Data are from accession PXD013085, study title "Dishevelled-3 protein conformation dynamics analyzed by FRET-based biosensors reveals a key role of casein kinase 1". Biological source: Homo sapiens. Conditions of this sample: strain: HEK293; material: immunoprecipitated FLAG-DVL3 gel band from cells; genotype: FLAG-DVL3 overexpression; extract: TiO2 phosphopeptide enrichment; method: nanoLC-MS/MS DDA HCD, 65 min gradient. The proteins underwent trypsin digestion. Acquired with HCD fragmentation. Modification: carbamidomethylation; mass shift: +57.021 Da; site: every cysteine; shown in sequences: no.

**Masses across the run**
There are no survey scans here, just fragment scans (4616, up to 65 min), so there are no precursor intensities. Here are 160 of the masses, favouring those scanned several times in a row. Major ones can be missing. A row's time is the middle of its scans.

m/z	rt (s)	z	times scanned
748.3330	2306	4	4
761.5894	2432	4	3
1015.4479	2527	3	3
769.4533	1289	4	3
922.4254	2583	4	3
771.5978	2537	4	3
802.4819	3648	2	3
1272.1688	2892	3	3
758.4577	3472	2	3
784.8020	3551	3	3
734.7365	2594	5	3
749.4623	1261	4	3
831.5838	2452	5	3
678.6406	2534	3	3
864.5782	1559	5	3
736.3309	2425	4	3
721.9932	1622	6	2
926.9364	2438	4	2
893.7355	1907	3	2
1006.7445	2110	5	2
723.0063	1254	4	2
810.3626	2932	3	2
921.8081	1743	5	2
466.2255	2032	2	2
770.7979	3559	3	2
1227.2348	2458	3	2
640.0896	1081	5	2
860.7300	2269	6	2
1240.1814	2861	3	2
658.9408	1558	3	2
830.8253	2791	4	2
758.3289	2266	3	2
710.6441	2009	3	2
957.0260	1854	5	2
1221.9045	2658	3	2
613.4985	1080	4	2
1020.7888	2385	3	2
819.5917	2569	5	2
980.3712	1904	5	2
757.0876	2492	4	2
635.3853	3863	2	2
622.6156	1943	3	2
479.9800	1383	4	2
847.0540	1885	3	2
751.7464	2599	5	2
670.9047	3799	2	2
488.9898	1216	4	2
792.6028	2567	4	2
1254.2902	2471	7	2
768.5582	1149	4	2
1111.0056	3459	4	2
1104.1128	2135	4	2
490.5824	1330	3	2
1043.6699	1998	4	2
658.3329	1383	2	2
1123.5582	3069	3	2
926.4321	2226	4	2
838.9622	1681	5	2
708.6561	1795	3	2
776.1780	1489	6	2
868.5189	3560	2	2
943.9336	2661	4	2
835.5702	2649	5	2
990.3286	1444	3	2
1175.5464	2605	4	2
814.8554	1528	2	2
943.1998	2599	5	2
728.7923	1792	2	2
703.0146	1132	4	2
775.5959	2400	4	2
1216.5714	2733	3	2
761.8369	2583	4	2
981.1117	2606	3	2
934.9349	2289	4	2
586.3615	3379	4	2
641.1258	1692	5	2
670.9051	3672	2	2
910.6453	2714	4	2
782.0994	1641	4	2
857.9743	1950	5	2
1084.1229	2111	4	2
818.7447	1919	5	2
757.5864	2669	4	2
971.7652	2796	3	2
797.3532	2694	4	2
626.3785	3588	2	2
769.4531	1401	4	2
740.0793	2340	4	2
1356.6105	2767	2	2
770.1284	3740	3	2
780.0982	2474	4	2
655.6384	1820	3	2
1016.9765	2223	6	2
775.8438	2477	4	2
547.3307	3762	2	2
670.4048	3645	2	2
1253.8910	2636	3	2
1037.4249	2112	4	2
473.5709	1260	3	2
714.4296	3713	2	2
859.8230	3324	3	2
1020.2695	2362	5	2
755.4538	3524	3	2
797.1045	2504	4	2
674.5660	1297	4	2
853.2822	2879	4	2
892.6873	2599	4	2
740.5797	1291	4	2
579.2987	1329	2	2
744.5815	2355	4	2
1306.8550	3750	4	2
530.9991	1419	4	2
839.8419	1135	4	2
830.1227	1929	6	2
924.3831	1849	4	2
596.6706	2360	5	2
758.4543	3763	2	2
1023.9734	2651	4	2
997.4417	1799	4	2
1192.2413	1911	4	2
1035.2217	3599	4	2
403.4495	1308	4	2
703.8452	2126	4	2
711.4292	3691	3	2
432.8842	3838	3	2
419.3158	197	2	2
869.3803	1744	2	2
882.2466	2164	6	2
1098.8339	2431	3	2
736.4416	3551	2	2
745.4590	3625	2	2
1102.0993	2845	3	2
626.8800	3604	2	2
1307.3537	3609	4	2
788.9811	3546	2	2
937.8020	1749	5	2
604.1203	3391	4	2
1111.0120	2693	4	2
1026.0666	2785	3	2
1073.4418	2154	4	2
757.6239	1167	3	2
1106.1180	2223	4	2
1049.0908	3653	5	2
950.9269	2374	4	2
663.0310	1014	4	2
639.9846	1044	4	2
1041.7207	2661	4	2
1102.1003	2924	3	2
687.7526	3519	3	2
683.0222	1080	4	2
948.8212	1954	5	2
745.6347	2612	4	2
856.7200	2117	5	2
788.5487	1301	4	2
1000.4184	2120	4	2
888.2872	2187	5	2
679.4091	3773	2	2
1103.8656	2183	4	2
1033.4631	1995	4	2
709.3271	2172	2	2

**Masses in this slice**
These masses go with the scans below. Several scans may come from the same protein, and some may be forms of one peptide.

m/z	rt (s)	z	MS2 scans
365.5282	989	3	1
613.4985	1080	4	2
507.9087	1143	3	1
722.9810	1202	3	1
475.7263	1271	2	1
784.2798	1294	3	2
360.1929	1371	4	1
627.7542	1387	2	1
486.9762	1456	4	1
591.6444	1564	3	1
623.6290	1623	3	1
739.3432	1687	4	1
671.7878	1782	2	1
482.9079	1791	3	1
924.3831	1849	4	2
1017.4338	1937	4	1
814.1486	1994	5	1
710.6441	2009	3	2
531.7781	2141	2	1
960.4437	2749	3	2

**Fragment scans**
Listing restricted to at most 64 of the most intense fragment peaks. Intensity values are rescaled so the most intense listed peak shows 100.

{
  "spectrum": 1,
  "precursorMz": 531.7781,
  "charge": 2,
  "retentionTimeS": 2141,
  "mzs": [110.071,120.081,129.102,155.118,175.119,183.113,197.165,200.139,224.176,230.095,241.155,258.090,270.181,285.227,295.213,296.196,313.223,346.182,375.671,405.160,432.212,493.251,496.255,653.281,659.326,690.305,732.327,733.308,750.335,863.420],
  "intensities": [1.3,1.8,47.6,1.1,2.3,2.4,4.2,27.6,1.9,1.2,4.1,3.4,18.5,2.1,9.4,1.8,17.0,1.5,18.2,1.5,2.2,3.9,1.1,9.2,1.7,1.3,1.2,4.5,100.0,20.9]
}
Likeliest peptide: AKLPCFNGR 0.99
From: Segment polarity protein dishevelled homolog DVL-3 (DVL3, Q92997) (or a close relative)
What each peak is: F immonium 120.081 | y1 175.119 | b2-NH3 183.113 | b2 200.139 | int. PC-CO 230.095 | int. PC 258.090 | a3 285.227 | b3-H2O 295.213 | b3-NH3 296.196 | b3 313.223 | y3 346.182 | y6 2+ 375.671 | int. PCF 405.160 | y7 2+ 432.212 | y4 493.251 | y8 2+ 496.255 | y5 653.281 | y6-NH3 733.308 | y6 750.335 | y7 863.420

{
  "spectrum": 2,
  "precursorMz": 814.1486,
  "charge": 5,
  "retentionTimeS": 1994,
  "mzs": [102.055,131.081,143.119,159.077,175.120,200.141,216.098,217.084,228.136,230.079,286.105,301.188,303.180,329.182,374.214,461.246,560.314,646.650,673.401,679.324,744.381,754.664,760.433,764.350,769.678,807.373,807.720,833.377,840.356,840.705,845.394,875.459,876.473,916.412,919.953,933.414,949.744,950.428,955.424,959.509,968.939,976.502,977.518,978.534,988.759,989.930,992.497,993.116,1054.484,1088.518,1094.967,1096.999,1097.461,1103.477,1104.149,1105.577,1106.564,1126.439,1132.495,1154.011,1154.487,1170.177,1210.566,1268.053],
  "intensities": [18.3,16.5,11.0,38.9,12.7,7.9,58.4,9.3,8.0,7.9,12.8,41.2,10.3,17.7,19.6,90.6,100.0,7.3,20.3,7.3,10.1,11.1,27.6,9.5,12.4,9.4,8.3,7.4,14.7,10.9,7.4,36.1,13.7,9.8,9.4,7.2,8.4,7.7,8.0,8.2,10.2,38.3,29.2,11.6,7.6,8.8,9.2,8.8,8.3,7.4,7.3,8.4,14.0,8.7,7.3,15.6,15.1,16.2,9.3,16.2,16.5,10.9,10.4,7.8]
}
Likeliest peptide: TGGIGDS(ph)RPPSFHPHAGGGS(ph)QENLDNDTETDSLVSAQR 0.35; or TGGIGDSRPPS(ph)FHPHAGGGS(ph)QENLDNDTETDSLVSAQR 0.25; or TGGIGDS(ph)RPPS(ph)FHPHAGGGSQENLDNDTETDSLVSAQR 0.15; or TGGIGDS(ph)RPPSFHPHAGGGSQENLDNDT(ph)ETDSLVSAQR 0.10
From: Segment polarity protein dishevelled homolog DVL-3 (DVL3, Q92997), if the peptide is right
What each peak is (best match): E immonium 102.055 | a2 131.081 | b2 159.077 | y1 175.120 | int. NL-CO 200.141 | b3 216.098 | int. DT 217.084 | int. NL 228.136 | int. DN 230.079 | a4 301.188 | y2 303.180 | b4 329.182 | y3 374.214 | y4 461.246 | y5 560.314 | y6 673.401 | y7 760.433 | y8 875.459 | b19 2+ 933.414 | y9 976.502 | y10-NH3 1088.518

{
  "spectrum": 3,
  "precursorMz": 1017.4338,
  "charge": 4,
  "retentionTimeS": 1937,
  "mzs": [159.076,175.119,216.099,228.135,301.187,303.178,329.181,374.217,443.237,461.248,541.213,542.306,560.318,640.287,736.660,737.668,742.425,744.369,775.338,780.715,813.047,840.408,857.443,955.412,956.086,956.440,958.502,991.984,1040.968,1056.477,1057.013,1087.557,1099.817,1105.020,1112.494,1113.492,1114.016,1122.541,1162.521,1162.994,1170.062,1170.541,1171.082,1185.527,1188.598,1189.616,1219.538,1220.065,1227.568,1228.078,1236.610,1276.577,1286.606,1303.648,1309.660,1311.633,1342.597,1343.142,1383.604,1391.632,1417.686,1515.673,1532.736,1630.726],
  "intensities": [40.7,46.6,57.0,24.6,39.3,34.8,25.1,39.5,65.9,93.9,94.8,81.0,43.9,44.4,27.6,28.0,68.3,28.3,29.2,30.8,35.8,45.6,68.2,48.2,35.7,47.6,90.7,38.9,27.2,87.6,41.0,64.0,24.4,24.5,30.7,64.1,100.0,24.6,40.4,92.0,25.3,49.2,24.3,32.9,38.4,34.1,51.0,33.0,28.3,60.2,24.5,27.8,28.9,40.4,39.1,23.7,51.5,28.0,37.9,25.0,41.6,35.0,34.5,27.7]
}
Likeliest peptide: TGGIGDSRPPS(ph)FHPHAGGGSQENLDNDTETDSLVS(ph)AQR 0.55; or TGGIGDSRPPS(ph)FHPHAGGGSQENLDNDTETDS(ph)LVSAQR 0.15; or TGGIGDSRPPSFHPHAGGGS(ph)QENLDNDTETDSLVS(ph)AQR 0.10
From: Segment polarity protein dishevelled homolog DVL-3 (DVL3, Q92997), if the peptide is right
What each peak is (best match): b2 159.076 | y1 175.119 | b3 216.099 | int. NL 228.135 | a4 301.187 | y2 303.178 | b4 329.181 | y3 374.217 | y4-H3PO4 443.237 | y4 541.213 | y5-H3PO4 542.306 | y5 640.287 | y7-H3PO4 742.425 | b8 744.369 | b23 3+ 775.338 | y7 840.408 | y8-H3PO4 857.443 | y8 955.412 | y9-H3PO4 958.502 | b21-H3PO4 2+ 991.984 | b21 2+ 1040.968 | y9 1056.477 | y10-H3PO4 1087.557 | b23-H3PO4 2+ 1113.492 | b24-H3PO4 2+ 1170.062 | y10 1185.527 | y11-H3PO4 1188.598 | b25-H3PO4 2+ 1227.568 | b25-H3PO4 2+ M+1 1228.078 | y12-H2O 1383.604

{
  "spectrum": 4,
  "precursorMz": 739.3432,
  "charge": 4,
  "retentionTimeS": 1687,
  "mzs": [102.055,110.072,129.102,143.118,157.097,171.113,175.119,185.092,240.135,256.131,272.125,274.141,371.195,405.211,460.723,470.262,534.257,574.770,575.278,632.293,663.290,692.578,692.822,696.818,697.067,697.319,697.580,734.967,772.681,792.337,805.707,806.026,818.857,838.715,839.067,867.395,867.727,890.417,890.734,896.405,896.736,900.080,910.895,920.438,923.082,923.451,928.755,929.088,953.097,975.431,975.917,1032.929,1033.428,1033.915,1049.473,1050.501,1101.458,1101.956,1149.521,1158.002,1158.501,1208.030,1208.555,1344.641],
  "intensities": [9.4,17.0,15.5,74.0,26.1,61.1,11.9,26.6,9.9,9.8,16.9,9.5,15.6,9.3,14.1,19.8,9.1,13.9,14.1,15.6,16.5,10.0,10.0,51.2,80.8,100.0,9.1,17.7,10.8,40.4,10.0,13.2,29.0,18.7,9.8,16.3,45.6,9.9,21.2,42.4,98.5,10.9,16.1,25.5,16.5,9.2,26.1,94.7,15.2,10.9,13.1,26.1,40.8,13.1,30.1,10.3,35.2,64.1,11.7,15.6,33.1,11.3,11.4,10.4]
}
Likeliest peptide: VAPSSVVLHDEGQNEEDVEKEEETER 0.99
From: Exosome complex exonuclease RRP44 (DIS3, Q9Y2L1)
What each peak is: E immonium 102.055 | H immonium 110.072 | a2 143.118 | b2 171.113 | y1 175.119 | int. APS 256.131 | int. PSS 272.125 | int. SSV 274.141 | int. PSSV 371.195 | y3 405.211 | y7 2+ 460.723 | int. PSSVV 470.262 | y4 534.257 | y9 2+ 574.770 | y10 2+ 632.293 | y5 663.290 | y11 2+ 696.818 | y6 792.337 | y22 3+ 867.395 | y22 3+ M+1 867.727 | y23 3+ 896.405 | y23 3+ M+1 896.736 | y15 2+ 910.895 | y7 920.438 | y24 3+ 928.755 | y16 2+ 975.431 | y17 2+ 1032.929 | y17 2+ M+1 1033.428 | y8 1049.473 | y18 2+ 1101.458 | y18 2+ M+1 1101.956 | y19 2+ 1158.002 | y19 2+ M+1 1158.501

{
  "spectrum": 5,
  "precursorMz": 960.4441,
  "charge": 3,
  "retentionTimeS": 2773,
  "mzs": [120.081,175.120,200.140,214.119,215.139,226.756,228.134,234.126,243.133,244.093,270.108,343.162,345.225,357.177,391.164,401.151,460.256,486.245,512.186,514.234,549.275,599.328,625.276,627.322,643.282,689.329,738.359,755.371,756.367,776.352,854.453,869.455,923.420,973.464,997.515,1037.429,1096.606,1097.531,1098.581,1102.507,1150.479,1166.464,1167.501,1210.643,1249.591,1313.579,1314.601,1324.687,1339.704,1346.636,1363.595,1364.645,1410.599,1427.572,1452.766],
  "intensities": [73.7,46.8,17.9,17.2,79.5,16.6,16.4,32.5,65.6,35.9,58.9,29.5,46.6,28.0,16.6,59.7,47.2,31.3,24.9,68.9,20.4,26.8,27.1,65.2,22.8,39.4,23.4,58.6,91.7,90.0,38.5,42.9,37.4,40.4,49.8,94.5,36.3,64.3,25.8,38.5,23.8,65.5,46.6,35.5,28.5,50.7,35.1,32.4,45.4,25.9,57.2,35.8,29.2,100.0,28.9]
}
Likeliest peptide: IEPGDMLLQVNEINFENM(ox)SNDDAVR 0.99
From: Segment polarity protein dishevelled homolog DVL-3 (DVL3, Q92997)
What each peak is: F immonium 120.081 | y1 175.120 | int. QV-CO 200.140 | int. VN 214.119 | a2 215.139 | int. QV 228.134 | b2 243.133 | int. NE 244.093 | int. PGD 270.108 | int. VNE 343.162 | y3 345.225 | int. NEI 357.177 | int. NFE 391.164 | int. PGDM 401.151 | y4 460.256 | int. PGDML 514.234 | b6-H2O 625.276 | int. PGDMLL 627.322 | b6 643.282 | y6 689.329 | b7-H2O 738.359 | b7 756.367 | y7 776.352 | b8 869.455 | b9 997.515 | y9 1037.429 | y10 1166.464 | b11 1210.643 | y12-CH4SO 1363.595 | y12 1427.572 | b13 1452.766

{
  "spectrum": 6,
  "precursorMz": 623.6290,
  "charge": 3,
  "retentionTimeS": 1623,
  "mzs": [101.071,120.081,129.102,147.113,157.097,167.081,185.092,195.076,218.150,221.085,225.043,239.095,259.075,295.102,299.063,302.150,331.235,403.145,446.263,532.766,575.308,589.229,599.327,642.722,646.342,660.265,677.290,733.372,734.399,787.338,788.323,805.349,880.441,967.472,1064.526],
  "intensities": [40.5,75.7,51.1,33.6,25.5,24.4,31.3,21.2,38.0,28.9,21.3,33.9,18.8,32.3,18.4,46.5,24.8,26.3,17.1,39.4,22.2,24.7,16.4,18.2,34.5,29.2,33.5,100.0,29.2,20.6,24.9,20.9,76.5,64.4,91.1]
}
Likeliest peptide: QM(ox)SKDAQPSFSAEDIAK 0.99
From: DNA replication licensing factor MCM3 (MCM3, P25205)
What each peak is: a1 101.071 | F immonium 120.081 | y1-H2O 129.102 | y1 147.113 | int. PS-CO 157.097 | int. PS-H2O 167.081 | int. PS 185.092 | y2 218.150 | b2-NH3 259.075 | y3 331.235 | int. SAED 403.145 | y4 446.263 | y10 2+ 532.766 | y5 575.308 | b5-NH3 589.229 | y6 646.342 | b6-NH3 660.265 | b6 677.290 | y7 733.372 | b7-H2O 787.338 | b7-NH3 788.323 | b7 805.349 | y8 880.441 | y9 967.472 | y10 1064.526

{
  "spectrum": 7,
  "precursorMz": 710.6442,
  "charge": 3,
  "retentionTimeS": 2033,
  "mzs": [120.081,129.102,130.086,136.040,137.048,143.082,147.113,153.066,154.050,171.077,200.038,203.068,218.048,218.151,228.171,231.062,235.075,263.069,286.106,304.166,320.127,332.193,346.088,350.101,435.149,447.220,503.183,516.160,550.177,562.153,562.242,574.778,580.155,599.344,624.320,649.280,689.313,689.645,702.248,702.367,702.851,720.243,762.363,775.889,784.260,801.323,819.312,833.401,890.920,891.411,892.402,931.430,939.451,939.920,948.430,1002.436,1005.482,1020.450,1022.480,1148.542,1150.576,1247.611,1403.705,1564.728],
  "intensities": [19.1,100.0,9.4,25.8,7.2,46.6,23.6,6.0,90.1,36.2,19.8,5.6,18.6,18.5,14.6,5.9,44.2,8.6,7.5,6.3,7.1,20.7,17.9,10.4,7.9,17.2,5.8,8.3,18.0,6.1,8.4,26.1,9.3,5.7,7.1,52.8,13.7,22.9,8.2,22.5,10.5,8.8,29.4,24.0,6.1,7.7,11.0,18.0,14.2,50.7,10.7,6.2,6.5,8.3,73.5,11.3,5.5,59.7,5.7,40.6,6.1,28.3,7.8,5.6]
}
Likeliest peptide: SM(ox)DDDFGVVKEEISDDNAK 0.99
From: Segment polarity protein dishevelled homolog DVL-3 (DVL3, Q92997)
What each peak is: F immonium 120.081 | y1-H2O 129.102 | y1-NH3 130.086 | y1 147.113 | b2-CH4SO 171.077 | int. SD 203.068 | y2 218.151 | int. VK 228.171 | int. DD 231.062 | b2 235.075 | int. M(ox)D 263.069 | b3-CH4SO 286.106 | int. FGV 304.166 | int. DFG 320.127 | y3 332.193 | int. DDD 346.088 | b3 350.101 | int. DDFG 435.149 | y4 447.220 | b5-CH4SO 516.160 | b5-H2O 562.153 | y5 562.242 | y10 2+ 574.778 | b5 580.155 | y6 649.280 | precursor-CH4SO 3+ 689.313 | precursor-CH4SO 3+ M+1 689.645 | b7-CH4SO 720.243 | y7 762.363 | y14 2+ 775.889 | b8-CH4SO 819.312 | y15 2+ 833.401 | y16 2+ 890.920 | y8 891.411 | y17-NH3 2+ 939.920 | y17 2+ 948.430 | y9-H2O 1002.436 | y9 1020.450 | y10 1148.542 | y11 1247.611 | y13 1403.705

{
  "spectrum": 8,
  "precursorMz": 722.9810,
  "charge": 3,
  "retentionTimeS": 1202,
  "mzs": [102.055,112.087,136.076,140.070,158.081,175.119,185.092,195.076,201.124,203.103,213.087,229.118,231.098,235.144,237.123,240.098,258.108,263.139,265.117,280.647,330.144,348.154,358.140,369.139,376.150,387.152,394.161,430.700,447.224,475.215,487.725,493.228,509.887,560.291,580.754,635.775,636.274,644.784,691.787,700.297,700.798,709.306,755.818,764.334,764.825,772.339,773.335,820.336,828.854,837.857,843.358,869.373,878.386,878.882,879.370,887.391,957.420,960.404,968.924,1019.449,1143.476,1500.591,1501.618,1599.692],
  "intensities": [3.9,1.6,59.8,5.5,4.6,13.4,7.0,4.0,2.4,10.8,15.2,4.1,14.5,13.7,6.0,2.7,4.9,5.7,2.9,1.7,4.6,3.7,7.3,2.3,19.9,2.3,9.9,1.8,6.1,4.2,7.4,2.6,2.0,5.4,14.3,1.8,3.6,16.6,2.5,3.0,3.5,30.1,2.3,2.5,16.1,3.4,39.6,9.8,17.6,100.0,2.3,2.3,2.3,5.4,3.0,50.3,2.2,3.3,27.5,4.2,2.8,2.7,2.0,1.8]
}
Likeliest peptide: ETYVEQEQGENANDRNDR 0.99
From: Exosome complex exonuclease RRP44 (DIS3, Q9Y2L1)
What each peak is: a1 102.055 | R-NH3 immonium 112.087 | Y immonium 136.076 | y1 175.119 | int. VE-CO 201.124 | a2 203.103 | b2-H2O 213.087 | int. VE 229.118 | b2 231.098 | int. YV-CO 235.144 | int. TY-CO 237.123 | int. EQ-H2O 240.098 | int. EQ 258.108 | int. YV 263.139 | int. TY 265.117 | y4 2+ 280.647 | int. EQE-H2O 369.139 | b3-H2O 376.150 | int. EQE 387.152 | b3 394.161 | y7 2+ 430.700 | b4-H2O 475.215 | y8 2+ 487.725 | b4 493.228 | y4 560.291 | y10 2+ 580.754 | y11-H2O 2+ 635.775 | y11-NH3 2+ 636.274 | y11 2+ 644.784 | y12-H2O 2+ 700.297 | y12-NH3 2+ 700.798 | y12 2+ 709.306 | y13-H2O 2+ 764.334 | y13-NH3 2+ 764.825 | y6-NH3 772.339 | y13 2+ 773.335 | y14-H2O 2+ 828.854 | y14 2+ 837.857 | y15-H2O 2+ 878.386 | y15-NH3 2+ 878.882 | b7 879.370 | y15 2+ 887.391 | y8-NH3 957.420 | y16-NH3 2+ 960.404 | y16 2+ 968.924 | y17 2+ 1019.449 | y10-NH3 1143.476

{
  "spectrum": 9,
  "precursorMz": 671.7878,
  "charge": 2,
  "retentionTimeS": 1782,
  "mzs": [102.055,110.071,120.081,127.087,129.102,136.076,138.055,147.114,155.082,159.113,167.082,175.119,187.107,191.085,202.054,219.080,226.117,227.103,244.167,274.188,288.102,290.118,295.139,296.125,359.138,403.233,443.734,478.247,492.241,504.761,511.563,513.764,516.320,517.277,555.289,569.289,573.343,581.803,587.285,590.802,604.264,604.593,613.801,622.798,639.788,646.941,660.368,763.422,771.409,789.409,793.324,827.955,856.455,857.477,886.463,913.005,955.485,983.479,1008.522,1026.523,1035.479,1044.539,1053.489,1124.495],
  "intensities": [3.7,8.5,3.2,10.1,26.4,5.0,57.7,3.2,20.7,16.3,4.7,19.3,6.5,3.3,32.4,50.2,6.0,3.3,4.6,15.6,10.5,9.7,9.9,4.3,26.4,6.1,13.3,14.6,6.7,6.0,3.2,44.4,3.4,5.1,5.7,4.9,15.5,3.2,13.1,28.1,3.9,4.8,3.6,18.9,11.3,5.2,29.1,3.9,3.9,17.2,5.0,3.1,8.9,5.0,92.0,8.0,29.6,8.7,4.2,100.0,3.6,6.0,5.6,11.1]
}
Likeliest peptide: AM(ox)AS(ph)PESGLEVR 0.99
From: Segment polarity protein dishevelled homolog DVL-3 (DVL3, Q92997)
What each peak is: E immonium 102.055 | b2-CH4SO 155.082 | y1 175.119 | a2 191.085 | b2 219.080 | b3-CH4SO 226.117 | int. PE 227.103 | y2 274.188 | b3 290.118 | b4-H3PO4 359.138 | y3 403.233 | y8 2+ 443.734 | y9-H3PO4 2+ 478.247 | y10-H3PO4 2+ 513.764 | y4 516.320 | y5 573.343 | y11-H3PO4 2+ 587.285 | precursor-H3PO4 2+ 622.798 | precursor-CH4SO 2+ 639.788 | y6 660.368 | y7-H2O 771.409 | y7 789.409 | y8 886.463 | y9-H3PO4 955.485 | y10-H3PO4 1026.523 | y10 1124.495

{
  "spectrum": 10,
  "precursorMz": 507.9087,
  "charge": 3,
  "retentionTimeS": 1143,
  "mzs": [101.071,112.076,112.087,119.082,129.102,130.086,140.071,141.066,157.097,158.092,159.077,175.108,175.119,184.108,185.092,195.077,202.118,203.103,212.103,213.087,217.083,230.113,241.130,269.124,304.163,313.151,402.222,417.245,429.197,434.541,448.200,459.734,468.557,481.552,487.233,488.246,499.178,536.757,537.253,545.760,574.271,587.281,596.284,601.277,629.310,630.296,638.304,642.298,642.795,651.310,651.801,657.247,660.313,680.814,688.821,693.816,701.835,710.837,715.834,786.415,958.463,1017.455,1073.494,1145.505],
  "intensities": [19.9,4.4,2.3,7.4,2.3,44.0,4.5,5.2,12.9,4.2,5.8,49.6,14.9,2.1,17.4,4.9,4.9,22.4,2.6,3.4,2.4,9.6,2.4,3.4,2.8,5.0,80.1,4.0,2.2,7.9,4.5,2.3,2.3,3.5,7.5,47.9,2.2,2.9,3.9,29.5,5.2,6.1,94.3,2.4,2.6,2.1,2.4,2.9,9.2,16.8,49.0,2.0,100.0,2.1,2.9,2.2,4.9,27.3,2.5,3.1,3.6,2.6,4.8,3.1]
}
Likeliest peptide: TTQTDGDTRELER 0.99
From: NF-X1-type zinc finger protein NFXL1 (NFXL1, Q6ZNB6)
What each peak is: Q immonium 101.071 | R-NH3 immonium 112.087 | y1-NH3 158.092 | a2 175.108 | y1 175.119 | b2-H2O 185.092 | int. TQ-CO 202.118 | b2 203.103 | int. TQ-H2O 212.103 | int. TD 217.083 | int. TQ 230.113 | y2 304.163 | b3-H2O 313.151 | y6 2+ 402.222 | y3 417.245 | y7 2+ 459.734 | y8 2+ 488.246 | y9-H2O 2+ 536.757 | y9 2+ 545.760 | y10-H2O 2+ 587.281 | y10 2+ 596.284 | y11-H2O 2+ 651.310 | y11-NH3 2+ 651.801 | y11 2+ 660.313 | y12-H2O 2+ 701.835 | y12 2+ 710.837 | y6-NH3 786.415 | y8-NH3 958.463 | y9-NH3 1073.494

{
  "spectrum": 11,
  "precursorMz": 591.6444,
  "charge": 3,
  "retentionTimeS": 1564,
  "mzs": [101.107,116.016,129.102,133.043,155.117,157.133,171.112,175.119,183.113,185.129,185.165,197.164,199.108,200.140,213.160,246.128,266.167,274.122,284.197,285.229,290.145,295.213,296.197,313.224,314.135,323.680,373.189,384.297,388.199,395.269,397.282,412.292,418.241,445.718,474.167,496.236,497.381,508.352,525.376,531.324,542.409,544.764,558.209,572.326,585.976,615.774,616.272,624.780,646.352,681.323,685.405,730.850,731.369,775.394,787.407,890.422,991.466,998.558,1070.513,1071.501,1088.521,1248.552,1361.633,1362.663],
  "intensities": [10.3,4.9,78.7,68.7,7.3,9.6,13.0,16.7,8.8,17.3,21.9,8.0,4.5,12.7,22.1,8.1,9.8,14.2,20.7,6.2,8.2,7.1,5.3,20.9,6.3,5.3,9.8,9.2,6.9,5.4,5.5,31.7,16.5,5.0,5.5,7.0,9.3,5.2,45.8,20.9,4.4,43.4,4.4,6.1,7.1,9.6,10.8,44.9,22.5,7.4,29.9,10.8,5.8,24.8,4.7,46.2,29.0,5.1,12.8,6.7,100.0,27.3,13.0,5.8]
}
Likeliest peptide: KAIVICPTDEDLKDR 0.99
From: Heterogeneous nuclear ribonucleoprotein U-like protein 1 (HNRNPUL1, Q9BUJ2)
What each peak is: a1 101.107 | C(cam) immonium 133.043 | int. AI-CO 157.133 | int. PT-CO 171.112 | y1 175.119 | b2-NH3 183.113 | int. AI 185.129 | int. IV-CO 185.165 | int. PT 199.108 | b2 200.140 | int. IV 213.160 | int. IC-CO 246.128 | y4 2+ 266.167 | int. IC 274.122 | int. AIV 284.197 | a3 285.229 | y2 290.145 | b3-H2O 295.213 | b3-NH3 296.197 | b3 313.224 | int. PTD 314.135 | y5 2+ 323.680 | int. VIC 373.189 | a4 384.297 | y6 2+ 388.199 | b4-NH3 395.269 | int. AIVI 397.282 | b4 412.292 | y3 418.241 | y7 2+ 445.718 | int. CPTD 474.167 | y8 2+ 496.236 | a5 497.381 | b5-NH3 508.352 | b5 525.376 | y4 531.324 | y9 2+ 544.764 | precursor-NH3 3+ 585.976 | y10-H2O 2+ 615.774 | y10-NH3 2+ 616.272 | y10 2+ 624.780 | y5 646.352 | y11 2+ 681.323 | b6 685.405 | y12 2+ 730.850 | y6 775.394 | y7 890.422 | y8 991.466 | y9-H2O 1070.513 | y9-NH3 1071.501 | y9 1088.521 | y10 1248.552 | y11 1361.633

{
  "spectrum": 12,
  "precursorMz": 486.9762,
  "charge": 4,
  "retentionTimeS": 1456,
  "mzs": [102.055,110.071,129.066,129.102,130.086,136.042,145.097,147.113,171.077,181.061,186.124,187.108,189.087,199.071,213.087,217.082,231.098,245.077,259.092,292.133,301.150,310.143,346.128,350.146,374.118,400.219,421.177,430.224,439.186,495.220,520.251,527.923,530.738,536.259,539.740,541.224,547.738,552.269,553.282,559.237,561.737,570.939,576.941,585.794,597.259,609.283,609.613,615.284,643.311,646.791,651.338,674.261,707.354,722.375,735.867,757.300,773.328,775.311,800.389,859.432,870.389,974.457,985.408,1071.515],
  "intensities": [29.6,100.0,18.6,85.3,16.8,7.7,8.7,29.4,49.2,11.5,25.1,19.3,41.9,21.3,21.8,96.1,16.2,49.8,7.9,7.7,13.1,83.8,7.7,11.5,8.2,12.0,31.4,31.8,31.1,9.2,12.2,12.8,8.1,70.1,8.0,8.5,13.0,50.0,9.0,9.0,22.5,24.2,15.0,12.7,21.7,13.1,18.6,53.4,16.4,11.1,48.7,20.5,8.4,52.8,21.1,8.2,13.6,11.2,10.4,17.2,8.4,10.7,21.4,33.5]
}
Likeliest peptide: TDEEGKDVPDHAVLEM(diox)K 0.90
From: Heterogeneous nuclear ribonucleoprotein U-like protein 1 (HNRNPUL1, Q9BUJ2)
What each peak is: E immonium 102.055 | H immonium 110.071 | y1-H2O 129.102 | y1-NH3 130.086 | y1 147.113 | int. GK 186.124 | a2 189.087 | b2-H2O 199.071 | int. PD 213.087 | b2 217.082 | int. EE-CO 231.098 | int. DE 245.077 | int. EE 259.092 | y2-H2O 292.133 | int. GKD 301.150 | y2 310.143 | b3 346.128 | int. PDH 350.146 | int. DEE 374.118 | int. GKDV 400.219 | y3-H2O 421.177 | y7 2+ 430.224 | y3 439.186 | int. PDHAV 520.251 | y9 2+ 536.259 | y4 552.269 | y15 3+ 576.941 | y10 2+ 585.794 | y16 3+ 615.284 | y11 2+ 643.311 | y5 651.338 | y12 2+ 707.354 | y6 722.375 | y13 2+ 735.867 | b7-H2O 757.300 | b7 775.311 | y14 2+ 800.389 | y7 859.432 | y8 974.457 | y9 1071.515

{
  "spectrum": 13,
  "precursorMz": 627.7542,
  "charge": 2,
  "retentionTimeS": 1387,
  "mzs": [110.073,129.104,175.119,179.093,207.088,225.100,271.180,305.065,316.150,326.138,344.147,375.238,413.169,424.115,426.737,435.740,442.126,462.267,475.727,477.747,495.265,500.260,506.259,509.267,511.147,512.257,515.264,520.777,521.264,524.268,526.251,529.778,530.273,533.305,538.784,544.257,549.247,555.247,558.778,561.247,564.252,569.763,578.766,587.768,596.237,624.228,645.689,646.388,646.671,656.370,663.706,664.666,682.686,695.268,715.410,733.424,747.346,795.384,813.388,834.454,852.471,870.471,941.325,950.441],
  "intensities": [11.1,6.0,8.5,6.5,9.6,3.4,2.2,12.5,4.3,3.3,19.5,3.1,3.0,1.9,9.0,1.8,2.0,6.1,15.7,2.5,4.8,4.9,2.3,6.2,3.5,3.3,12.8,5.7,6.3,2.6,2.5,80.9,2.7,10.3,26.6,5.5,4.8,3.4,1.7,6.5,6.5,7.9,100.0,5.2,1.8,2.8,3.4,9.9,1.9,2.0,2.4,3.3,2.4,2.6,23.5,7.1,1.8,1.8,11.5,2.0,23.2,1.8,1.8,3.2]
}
Likeliest peptide: S(ph)HHS(ph)LASSLR 0.99
From: Segment polarity protein dishevelled homolog DVL-3 (DVL3, Q92997)
What each peak is: H immonium 110.073 | y1 175.119 | b2-H3PO4 207.088 | y2-NH3 271.180 | b2 305.065 | b3-H3PO4 344.147 | y3 375.238 | b3-H2O 424.115 | y8-H3PO4 2+ 426.737 | b3 442.126 | y4 462.267 | y8 2+ 475.727 | y9-H3PO4 2+ 495.265 | b4-H3PO4 511.147 | y5 533.305 | y9 2+ 544.257 | precursor-H3PO4 2+ 578.766 | b5-H3PO4 624.228 | y6 646.388 | b6-H3PO4 695.268 | y7-H3PO4 715.410 | y7-H2O 795.384 | y7 813.388 | y8-H3PO4 852.471 | y8 950.441

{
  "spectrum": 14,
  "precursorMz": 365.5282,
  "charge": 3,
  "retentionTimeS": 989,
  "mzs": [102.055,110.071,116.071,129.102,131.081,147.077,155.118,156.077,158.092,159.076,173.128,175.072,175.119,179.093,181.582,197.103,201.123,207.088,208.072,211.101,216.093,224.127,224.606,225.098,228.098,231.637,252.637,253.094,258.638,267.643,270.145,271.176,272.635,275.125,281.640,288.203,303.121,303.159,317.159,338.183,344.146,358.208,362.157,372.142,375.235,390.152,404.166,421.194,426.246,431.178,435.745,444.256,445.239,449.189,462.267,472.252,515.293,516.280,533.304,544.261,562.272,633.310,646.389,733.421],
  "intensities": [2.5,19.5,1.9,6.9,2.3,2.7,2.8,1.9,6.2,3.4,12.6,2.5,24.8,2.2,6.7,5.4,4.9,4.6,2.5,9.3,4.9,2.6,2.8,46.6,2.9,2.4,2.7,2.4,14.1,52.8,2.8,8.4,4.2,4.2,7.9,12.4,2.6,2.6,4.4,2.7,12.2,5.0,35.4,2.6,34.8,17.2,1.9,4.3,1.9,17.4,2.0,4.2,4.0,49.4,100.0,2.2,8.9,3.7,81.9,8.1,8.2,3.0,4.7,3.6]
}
Compared with scan 13, the neutral mass is about 159.93 Da lighter. Shared peaks include scan 13's y1, y3, y4, y5 and y6.
Likeliest peptide: SHHSLASSLR 0.99
From: Segment polarity protein dishevelled homolog DVL-3 (DVL3, Q92997)
What each peak is: H immonium 110.071 | int. AS-CO 131.081 | int. SS-CO 147.077 | y1-NH3 158.092 | int. AS 159.076 | int. SL-CO 173.128 | int. SS 175.072 | y1 175.119 | b3 2+ 181.582 | a2 197.103 | int. SL 201.123 | b2-H2O 207.088 | b4-H2O 2+ 216.093 | b2 225.098 | y4 2+ 231.637 | y2-NH3 271.176 | b5-H2O 2+ 272.635 | int. HH 275.125 | b5 2+ 281.640 | y2 288.203 | b6 2+ 317.159 | int. HSL 338.183 | b3-H2O 344.146 | y3-NH3 358.208 | b3 362.157 | y3 375.235 | a4 421.194 | b4-H2O 431.178 | y8 2+ 435.745 | y4-H2O 444.256 | y4-NH3 445.239 | b4 449.189 | y4 462.267 | y5-H2O 515.293 | y5-NH3 516.280 | y5 533.304 | b5-H2O 544.261 | b5 562.272 | b6 633.310 | y6 646.389 | y7 733.421

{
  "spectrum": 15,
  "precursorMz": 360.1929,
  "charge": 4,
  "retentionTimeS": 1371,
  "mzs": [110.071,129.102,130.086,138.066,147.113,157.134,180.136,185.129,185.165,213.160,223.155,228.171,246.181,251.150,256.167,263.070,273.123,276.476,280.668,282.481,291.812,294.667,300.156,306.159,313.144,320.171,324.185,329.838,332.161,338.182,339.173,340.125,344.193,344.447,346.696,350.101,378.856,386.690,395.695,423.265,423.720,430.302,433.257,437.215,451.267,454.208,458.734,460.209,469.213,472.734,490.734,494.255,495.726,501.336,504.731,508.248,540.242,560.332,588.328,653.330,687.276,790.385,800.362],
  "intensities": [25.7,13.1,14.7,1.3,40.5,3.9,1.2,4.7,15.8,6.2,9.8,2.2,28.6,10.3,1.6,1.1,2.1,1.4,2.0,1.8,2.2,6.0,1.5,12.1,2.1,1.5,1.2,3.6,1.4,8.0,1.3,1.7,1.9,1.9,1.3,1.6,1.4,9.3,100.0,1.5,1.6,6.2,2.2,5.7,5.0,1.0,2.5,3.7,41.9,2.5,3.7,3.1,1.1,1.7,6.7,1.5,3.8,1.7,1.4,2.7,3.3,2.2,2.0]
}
Likeliest peptide: HLSIHSDM(ox)AAIVK 0.99
From: Segment polarity protein dishevelled homolog DVL-3 (DVL3, Q92997)
What each peak is: H immonium 110.071 | y1-H2O 129.102 | y1-NH3 130.086 | y1 147.113 | int. AI-CO 157.134 | y3 2+ 180.136 | int. AI 185.129 | int. IV-CO 185.165 | int. IV 213.160 | a2 223.155 | y2-H2O 228.171 | y2 246.181 | b2 251.150 | int. AAI 256.167 | int. DM(ox) 263.070 | b5 2+ 294.667 | b8 3+ 313.144 | b3-H2O 320.171 | y9 3+ 329.838 | b3 338.182 | int. HSD 340.125 | precursor-CH4SO 4+ 344.193 | precursor-CH4SO 4+ M+1 344.447 | int. SDM(ox) 350.101 | b7-H2O 2+ 386.690 | b7 2+ 395.695 | y4 430.302 | b4-H2O 433.257 | b4 451.267 | b8-H2O 2+ 460.209 | b8 2+ 469.213 | y9 2+ 494.255 | b9-H2O 2+ 495.726 | y5 501.336 | b9 2+ 504.731 | a5 560.332 | b5 588.328 | b7 790.385

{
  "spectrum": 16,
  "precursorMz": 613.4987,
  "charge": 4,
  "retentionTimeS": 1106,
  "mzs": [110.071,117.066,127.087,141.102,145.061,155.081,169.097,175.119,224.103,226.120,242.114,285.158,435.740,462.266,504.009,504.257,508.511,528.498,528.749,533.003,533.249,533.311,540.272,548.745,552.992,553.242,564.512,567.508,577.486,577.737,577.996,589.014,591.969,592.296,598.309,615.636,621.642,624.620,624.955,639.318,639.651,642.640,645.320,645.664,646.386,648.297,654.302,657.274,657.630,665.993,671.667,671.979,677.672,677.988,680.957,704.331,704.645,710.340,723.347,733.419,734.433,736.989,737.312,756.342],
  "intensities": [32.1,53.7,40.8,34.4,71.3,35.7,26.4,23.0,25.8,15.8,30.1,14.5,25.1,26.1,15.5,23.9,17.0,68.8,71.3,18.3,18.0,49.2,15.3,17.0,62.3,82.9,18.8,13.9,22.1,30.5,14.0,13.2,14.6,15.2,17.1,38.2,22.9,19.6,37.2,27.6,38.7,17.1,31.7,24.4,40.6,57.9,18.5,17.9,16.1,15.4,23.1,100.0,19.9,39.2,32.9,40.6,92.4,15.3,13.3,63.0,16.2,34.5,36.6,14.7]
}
Relative to scan 13, the neutral mass is about 1196.47 Da heavier. Recurring here: scan 13's y1, y4 and y6.
Likeliest peptide: SGPAAS(ph)EHS(ph)HRS(ph)HHSLASSLR 0.75
From: Segment polarity protein dishevelled homolog DVL-3 (DVL3, Q92997), if the peptide is right
What each peak is: H immonium 110.071 | a2 117.066 | b2 145.061 | y1 175.119 | b3-H2O 224.103 | int. GPA 226.120 | b3 242.114 | y8 2+ 435.740 | y4 462.266 | y19 4+ 577.486 | y19 4+ M+1 577.737 | y6 646.386 | y7 733.419

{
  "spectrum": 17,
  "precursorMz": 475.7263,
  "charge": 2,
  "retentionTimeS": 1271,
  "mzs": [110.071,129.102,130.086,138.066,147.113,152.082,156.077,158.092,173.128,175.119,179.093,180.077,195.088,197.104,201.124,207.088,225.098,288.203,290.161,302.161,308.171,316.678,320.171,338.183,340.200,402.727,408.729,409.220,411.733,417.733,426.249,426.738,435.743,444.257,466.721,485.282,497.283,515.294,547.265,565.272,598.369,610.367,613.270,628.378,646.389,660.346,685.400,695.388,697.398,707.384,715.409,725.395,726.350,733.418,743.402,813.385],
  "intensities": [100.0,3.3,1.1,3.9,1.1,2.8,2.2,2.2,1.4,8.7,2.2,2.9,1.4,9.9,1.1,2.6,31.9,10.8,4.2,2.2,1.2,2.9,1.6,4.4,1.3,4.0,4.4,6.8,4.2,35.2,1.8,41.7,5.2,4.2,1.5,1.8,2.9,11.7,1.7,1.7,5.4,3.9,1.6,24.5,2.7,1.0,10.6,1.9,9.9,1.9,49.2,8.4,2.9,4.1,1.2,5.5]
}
Likeliest peptide: HSLASS(ph)LR 0.50; or HSLAS(ph)SLR 0.50
From: Segment polarity protein dishevelled homolog DVL-3 (DVL3, Q92997)
What each peak is (best match): H immonium 110.071 | y1-NH3 158.092 | int. SL-CO 173.128 | y1 175.119 | a2 197.104 | int. SL 201.124 | b2-H2O 207.088 | b2 225.098 | y2 288.203 | b3-H2O 320.171 | b3 338.183 | b4 409.220 | precursor-H3PO4 2+ 426.738 | y4-H3PO4 444.257 | precursor-H2O 2+ 466.721 | y5-H3PO4 515.294 | b6-H3PO4 565.272 | y5 613.270 | y6-H3PO4 628.378 | y7-H3PO4 715.409 | y6 726.350 | y7 813.385

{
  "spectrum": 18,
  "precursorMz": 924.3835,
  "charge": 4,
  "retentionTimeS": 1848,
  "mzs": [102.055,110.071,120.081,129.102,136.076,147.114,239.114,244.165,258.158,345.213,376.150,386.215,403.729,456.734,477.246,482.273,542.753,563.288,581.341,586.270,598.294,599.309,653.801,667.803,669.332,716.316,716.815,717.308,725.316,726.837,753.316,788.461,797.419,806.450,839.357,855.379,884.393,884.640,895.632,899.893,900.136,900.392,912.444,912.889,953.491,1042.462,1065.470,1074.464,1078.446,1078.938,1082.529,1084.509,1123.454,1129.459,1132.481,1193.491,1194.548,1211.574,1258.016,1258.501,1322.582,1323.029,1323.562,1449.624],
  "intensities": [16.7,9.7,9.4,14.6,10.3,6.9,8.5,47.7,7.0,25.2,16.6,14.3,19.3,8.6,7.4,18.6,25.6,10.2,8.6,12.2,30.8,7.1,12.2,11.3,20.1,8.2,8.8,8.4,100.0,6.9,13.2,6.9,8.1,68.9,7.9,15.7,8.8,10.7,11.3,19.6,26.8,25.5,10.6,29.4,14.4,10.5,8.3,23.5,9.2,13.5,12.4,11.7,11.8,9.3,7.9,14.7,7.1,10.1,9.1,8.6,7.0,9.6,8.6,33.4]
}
Likeliest peptide: TRQPDAKDGDSYDPYDFS(ph)DTEEEM(ox)PQVHTPK 0.90; or TRQPDAKDGDSYDPYDFSDT(ph)EEEM(ox)PQVHTPK 0.05
From: DNA replication licensing factor MCM3 (MCM3, P25205)
What each peak is (best match): E immonium 102.055 | H immonium 110.071 | F immonium 120.081 | y1-H2O 129.102 | Y immonium 136.076 | y1 147.114 | int. HT 239.114 | y2 244.165 | b2 258.158 | y3 345.213 | int. YDP 376.150 | b3 386.215 | y7 2+ 403.729 | b8 2+ 456.734 | y8 2+ 477.246 | y4 482.273 | b10 2+ 542.753 | y5 581.341 | b11 2+ 586.270 | b5 598.294 | b12 2+ 667.803 | b6 669.332 | b13-H2O 2+ 716.316 | b13-H2O 2+ M+1 716.815 | b13 2+ 725.316 | b7 797.419 | y7 806.450 | b15 2+ 855.379 | precursor-H3PO4 4+ 899.893 | precursor-H3PO4 4+ M+1 900.136 | precursor-H3PO4 4+ M+2 900.392 | b16 2+ 912.889 | y8 953.491 | y18-H3PO4 2+ 1074.464 | b19-H3PO4 2+ 1078.446 | b19-H3PO4 2+ M+1 1078.938 | y9 1082.529 | b10 1084.509 | y18 2+ 1123.454 | b21-H3PO4 2+ 1193.491 | y10-NH3 1194.548 | y10 1211.574 | b22-H3PO4 2+ 1258.016 | b13 1449.624

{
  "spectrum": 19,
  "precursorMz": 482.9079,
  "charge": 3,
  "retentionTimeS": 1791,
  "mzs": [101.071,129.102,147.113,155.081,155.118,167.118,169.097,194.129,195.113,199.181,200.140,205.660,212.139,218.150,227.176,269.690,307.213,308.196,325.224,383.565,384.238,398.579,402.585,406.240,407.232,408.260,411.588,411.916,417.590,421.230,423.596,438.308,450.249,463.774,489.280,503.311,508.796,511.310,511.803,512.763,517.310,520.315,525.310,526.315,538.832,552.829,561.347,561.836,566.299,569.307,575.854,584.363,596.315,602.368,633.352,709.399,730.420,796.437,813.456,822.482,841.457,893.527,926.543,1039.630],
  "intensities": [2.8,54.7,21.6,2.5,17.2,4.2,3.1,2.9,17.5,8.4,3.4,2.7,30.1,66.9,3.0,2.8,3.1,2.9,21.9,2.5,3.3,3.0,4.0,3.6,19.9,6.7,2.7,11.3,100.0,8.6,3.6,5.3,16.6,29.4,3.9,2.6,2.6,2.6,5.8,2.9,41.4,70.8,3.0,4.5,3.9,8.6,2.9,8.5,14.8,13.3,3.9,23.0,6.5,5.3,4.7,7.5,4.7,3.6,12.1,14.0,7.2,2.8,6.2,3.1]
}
Likeliest peptide: T(ph)KLIT(ph)QLRDAK 0.99
From: Golgin subfamily A member 4 (GOLGA4, Q13439)
What each peak is: Q immonium 101.071 | y1-H2O 129.102 | y1 147.113 | int. LI-CO 199.181 | y2-H2O 200.140 | b2-H3PO4 212.139 | y2 218.150 | int. LI 227.176 | b3-H3PO4 325.224 | y7-H3PO4 2+ 407.232 | b4-H3PO4 438.308 | precursor-H3PO4 3+ 450.249 | y8-H3PO4 2+ 463.774 | y4 489.280 | y8 2+ 512.763 | y9-H3PO4 2+ 520.315 | b9-H3PO4 2+ 566.299 | y9 2+ 569.307 | y5 602.368 | y10 2+ 633.352 | y6 730.420 | y7-H3PO4 813.456 | y8-H3PO4 926.543 | y9-H3PO4 1039.630

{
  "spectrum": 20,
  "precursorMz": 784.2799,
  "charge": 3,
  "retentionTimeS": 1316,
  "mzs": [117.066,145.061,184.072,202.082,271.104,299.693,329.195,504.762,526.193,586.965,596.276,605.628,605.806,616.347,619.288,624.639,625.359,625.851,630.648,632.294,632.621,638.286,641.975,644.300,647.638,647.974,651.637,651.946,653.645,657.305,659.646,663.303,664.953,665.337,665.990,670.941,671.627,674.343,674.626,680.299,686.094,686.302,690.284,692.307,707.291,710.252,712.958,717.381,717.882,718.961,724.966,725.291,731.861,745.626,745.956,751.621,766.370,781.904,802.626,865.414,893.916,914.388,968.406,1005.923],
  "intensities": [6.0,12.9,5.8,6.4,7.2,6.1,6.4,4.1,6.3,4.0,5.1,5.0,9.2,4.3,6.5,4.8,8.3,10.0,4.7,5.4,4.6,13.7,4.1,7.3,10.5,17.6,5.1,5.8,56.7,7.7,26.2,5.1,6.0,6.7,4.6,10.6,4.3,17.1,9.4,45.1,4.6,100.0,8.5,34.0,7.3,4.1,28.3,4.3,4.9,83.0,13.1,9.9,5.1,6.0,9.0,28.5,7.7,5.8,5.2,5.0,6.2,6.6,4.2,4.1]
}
Likeliest peptide: SGGS(ph)GS(ph)ES(ph)DHTTRSS(ph)LRGPR 0.40; or SGGS(ph)GS(ph)ES(ph)DHTTRS(ph)SLRGPR 0.25; or SGGS(ph)GS(ph)ES(ph)DHTT(ph)RSSLRGPR 0.10; or SGGS(ph)GS(ph)ES(ph)DHT(ph)TRSSLRGPR 0.10
From: Segment polarity protein dishevelled homolog DVL-3 (DVL3, Q92997), if the peptide is right
What each peak is (best match): a2 117.066 | b2 145.061 | b3-H2O 184.072 | b3 202.082 | b4-H3PO4 271.104 | y5 2+ 299.693 | y3 329.195 | y8 2+ 504.762 | y10 2+ 605.806 | y11-H3PO4 2+ 625.359 | y11-H2O 2+ 665.337 | y11 2+ 674.343 | y12 2+ 731.861 | precursor-H3PO4 3+ 751.621 | y13-H3PO4 2+ 766.370 | y15-H3PO4 2+ 914.388

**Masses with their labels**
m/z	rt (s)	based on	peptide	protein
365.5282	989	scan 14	SHHSLASSLR	DVL3
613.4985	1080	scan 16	SGPAAS(ph)EHS(ph)HRS(ph)HHSLASSLR (uncertain)	DVL3, if the peptide is right
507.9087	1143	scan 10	TTQTDGDTRELER	NFXL1
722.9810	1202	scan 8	ETYVEQEQGENANDRNDR	DIS3
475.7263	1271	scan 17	HSLASS(ph)LR (site uncertain)	DVL3
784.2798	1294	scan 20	SGGS(ph)GS(ph)ES(ph)DHTTRSS(ph)LRGPR (only a guess)	DVL3, if the peptide is right
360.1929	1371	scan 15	HLSIHSDM(ox)AAIVK	DVL3
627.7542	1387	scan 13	S(ph)HHS(ph)LASSLR	DVL3
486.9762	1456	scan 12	TDEEGKDVPDHAVLEM(diox)K	HNRNPUL1
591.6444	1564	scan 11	KAIVICPTDEDLKDR	HNRNPUL1
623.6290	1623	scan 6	QM(ox)SKDAQPSFSAEDIAK	MCM3
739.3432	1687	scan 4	VAPSSVVLHDEGQNEEDVEKEEETER	DIS3
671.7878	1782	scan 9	AM(ox)AS(ph)PESGLEVR	DVL3
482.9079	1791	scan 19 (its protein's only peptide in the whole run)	T(ph)KLIT(ph)QLRDAK	GOLGA4 (rests on one peptide)
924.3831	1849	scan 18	TRQPDAKDGDSYDPYDFS(ph)DTEEEM(ox)PQVHTPK (site uncertain)	MCM3
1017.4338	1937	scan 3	TGGIGDSRPPS(ph)FHPHAGGGSQENLDNDTETDSLVS(ph)AQR (uncertain)	DVL3, if the peptide is right
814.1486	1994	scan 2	TGGIGDS(ph)RPPSFHPHAGGGS(ph)QENLDNDTETDSLVSAQR (only a guess)	DVL3, if the peptide is right
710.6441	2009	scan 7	SM(ox)DDDFGVVKEEISDDNAK	DVL3
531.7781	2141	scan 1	AKLPCFNGR	DVL3 (or a close relative)
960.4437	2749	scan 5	IEPGDMLLQVNEINFENM(ox)SNDDAVR	DVL3

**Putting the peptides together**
- Scans 1, 5, 7, 9, 13, 14, 15 and 17: 7 peptides of Segment polarity protein dishevelled homolog DVL-3 (DVL3, Q92997). These scans cover residues 48-73, 293-317, 405-429 and 636-645 of its 716 residues. 1 of the peptides could also come from a close relative. Scans 2, 3, 16 and 20 may belong here too.
- Scans 4 and 8: 2 peptides of Exosome complex exonuclease RRP44 (DIS3, Q9Y2L1). These scans cover residues 130-147 and 303-328 of its 958 residues.
- Scans 6 and 18: 2 peptides of DNA replication licensing factor MCM3 (MCM3, P25205). These scans cover residues 267-283 and 694-724 of its 808 residues.
- Scans 11 and 12: 2 peptides of Heterogeneous nuclear ribonucleoprotein U-like protein 1 (HNRNPUL1, Q9BUJ2). These scans cover residues 527-541 and 546-562 of its 856 residues.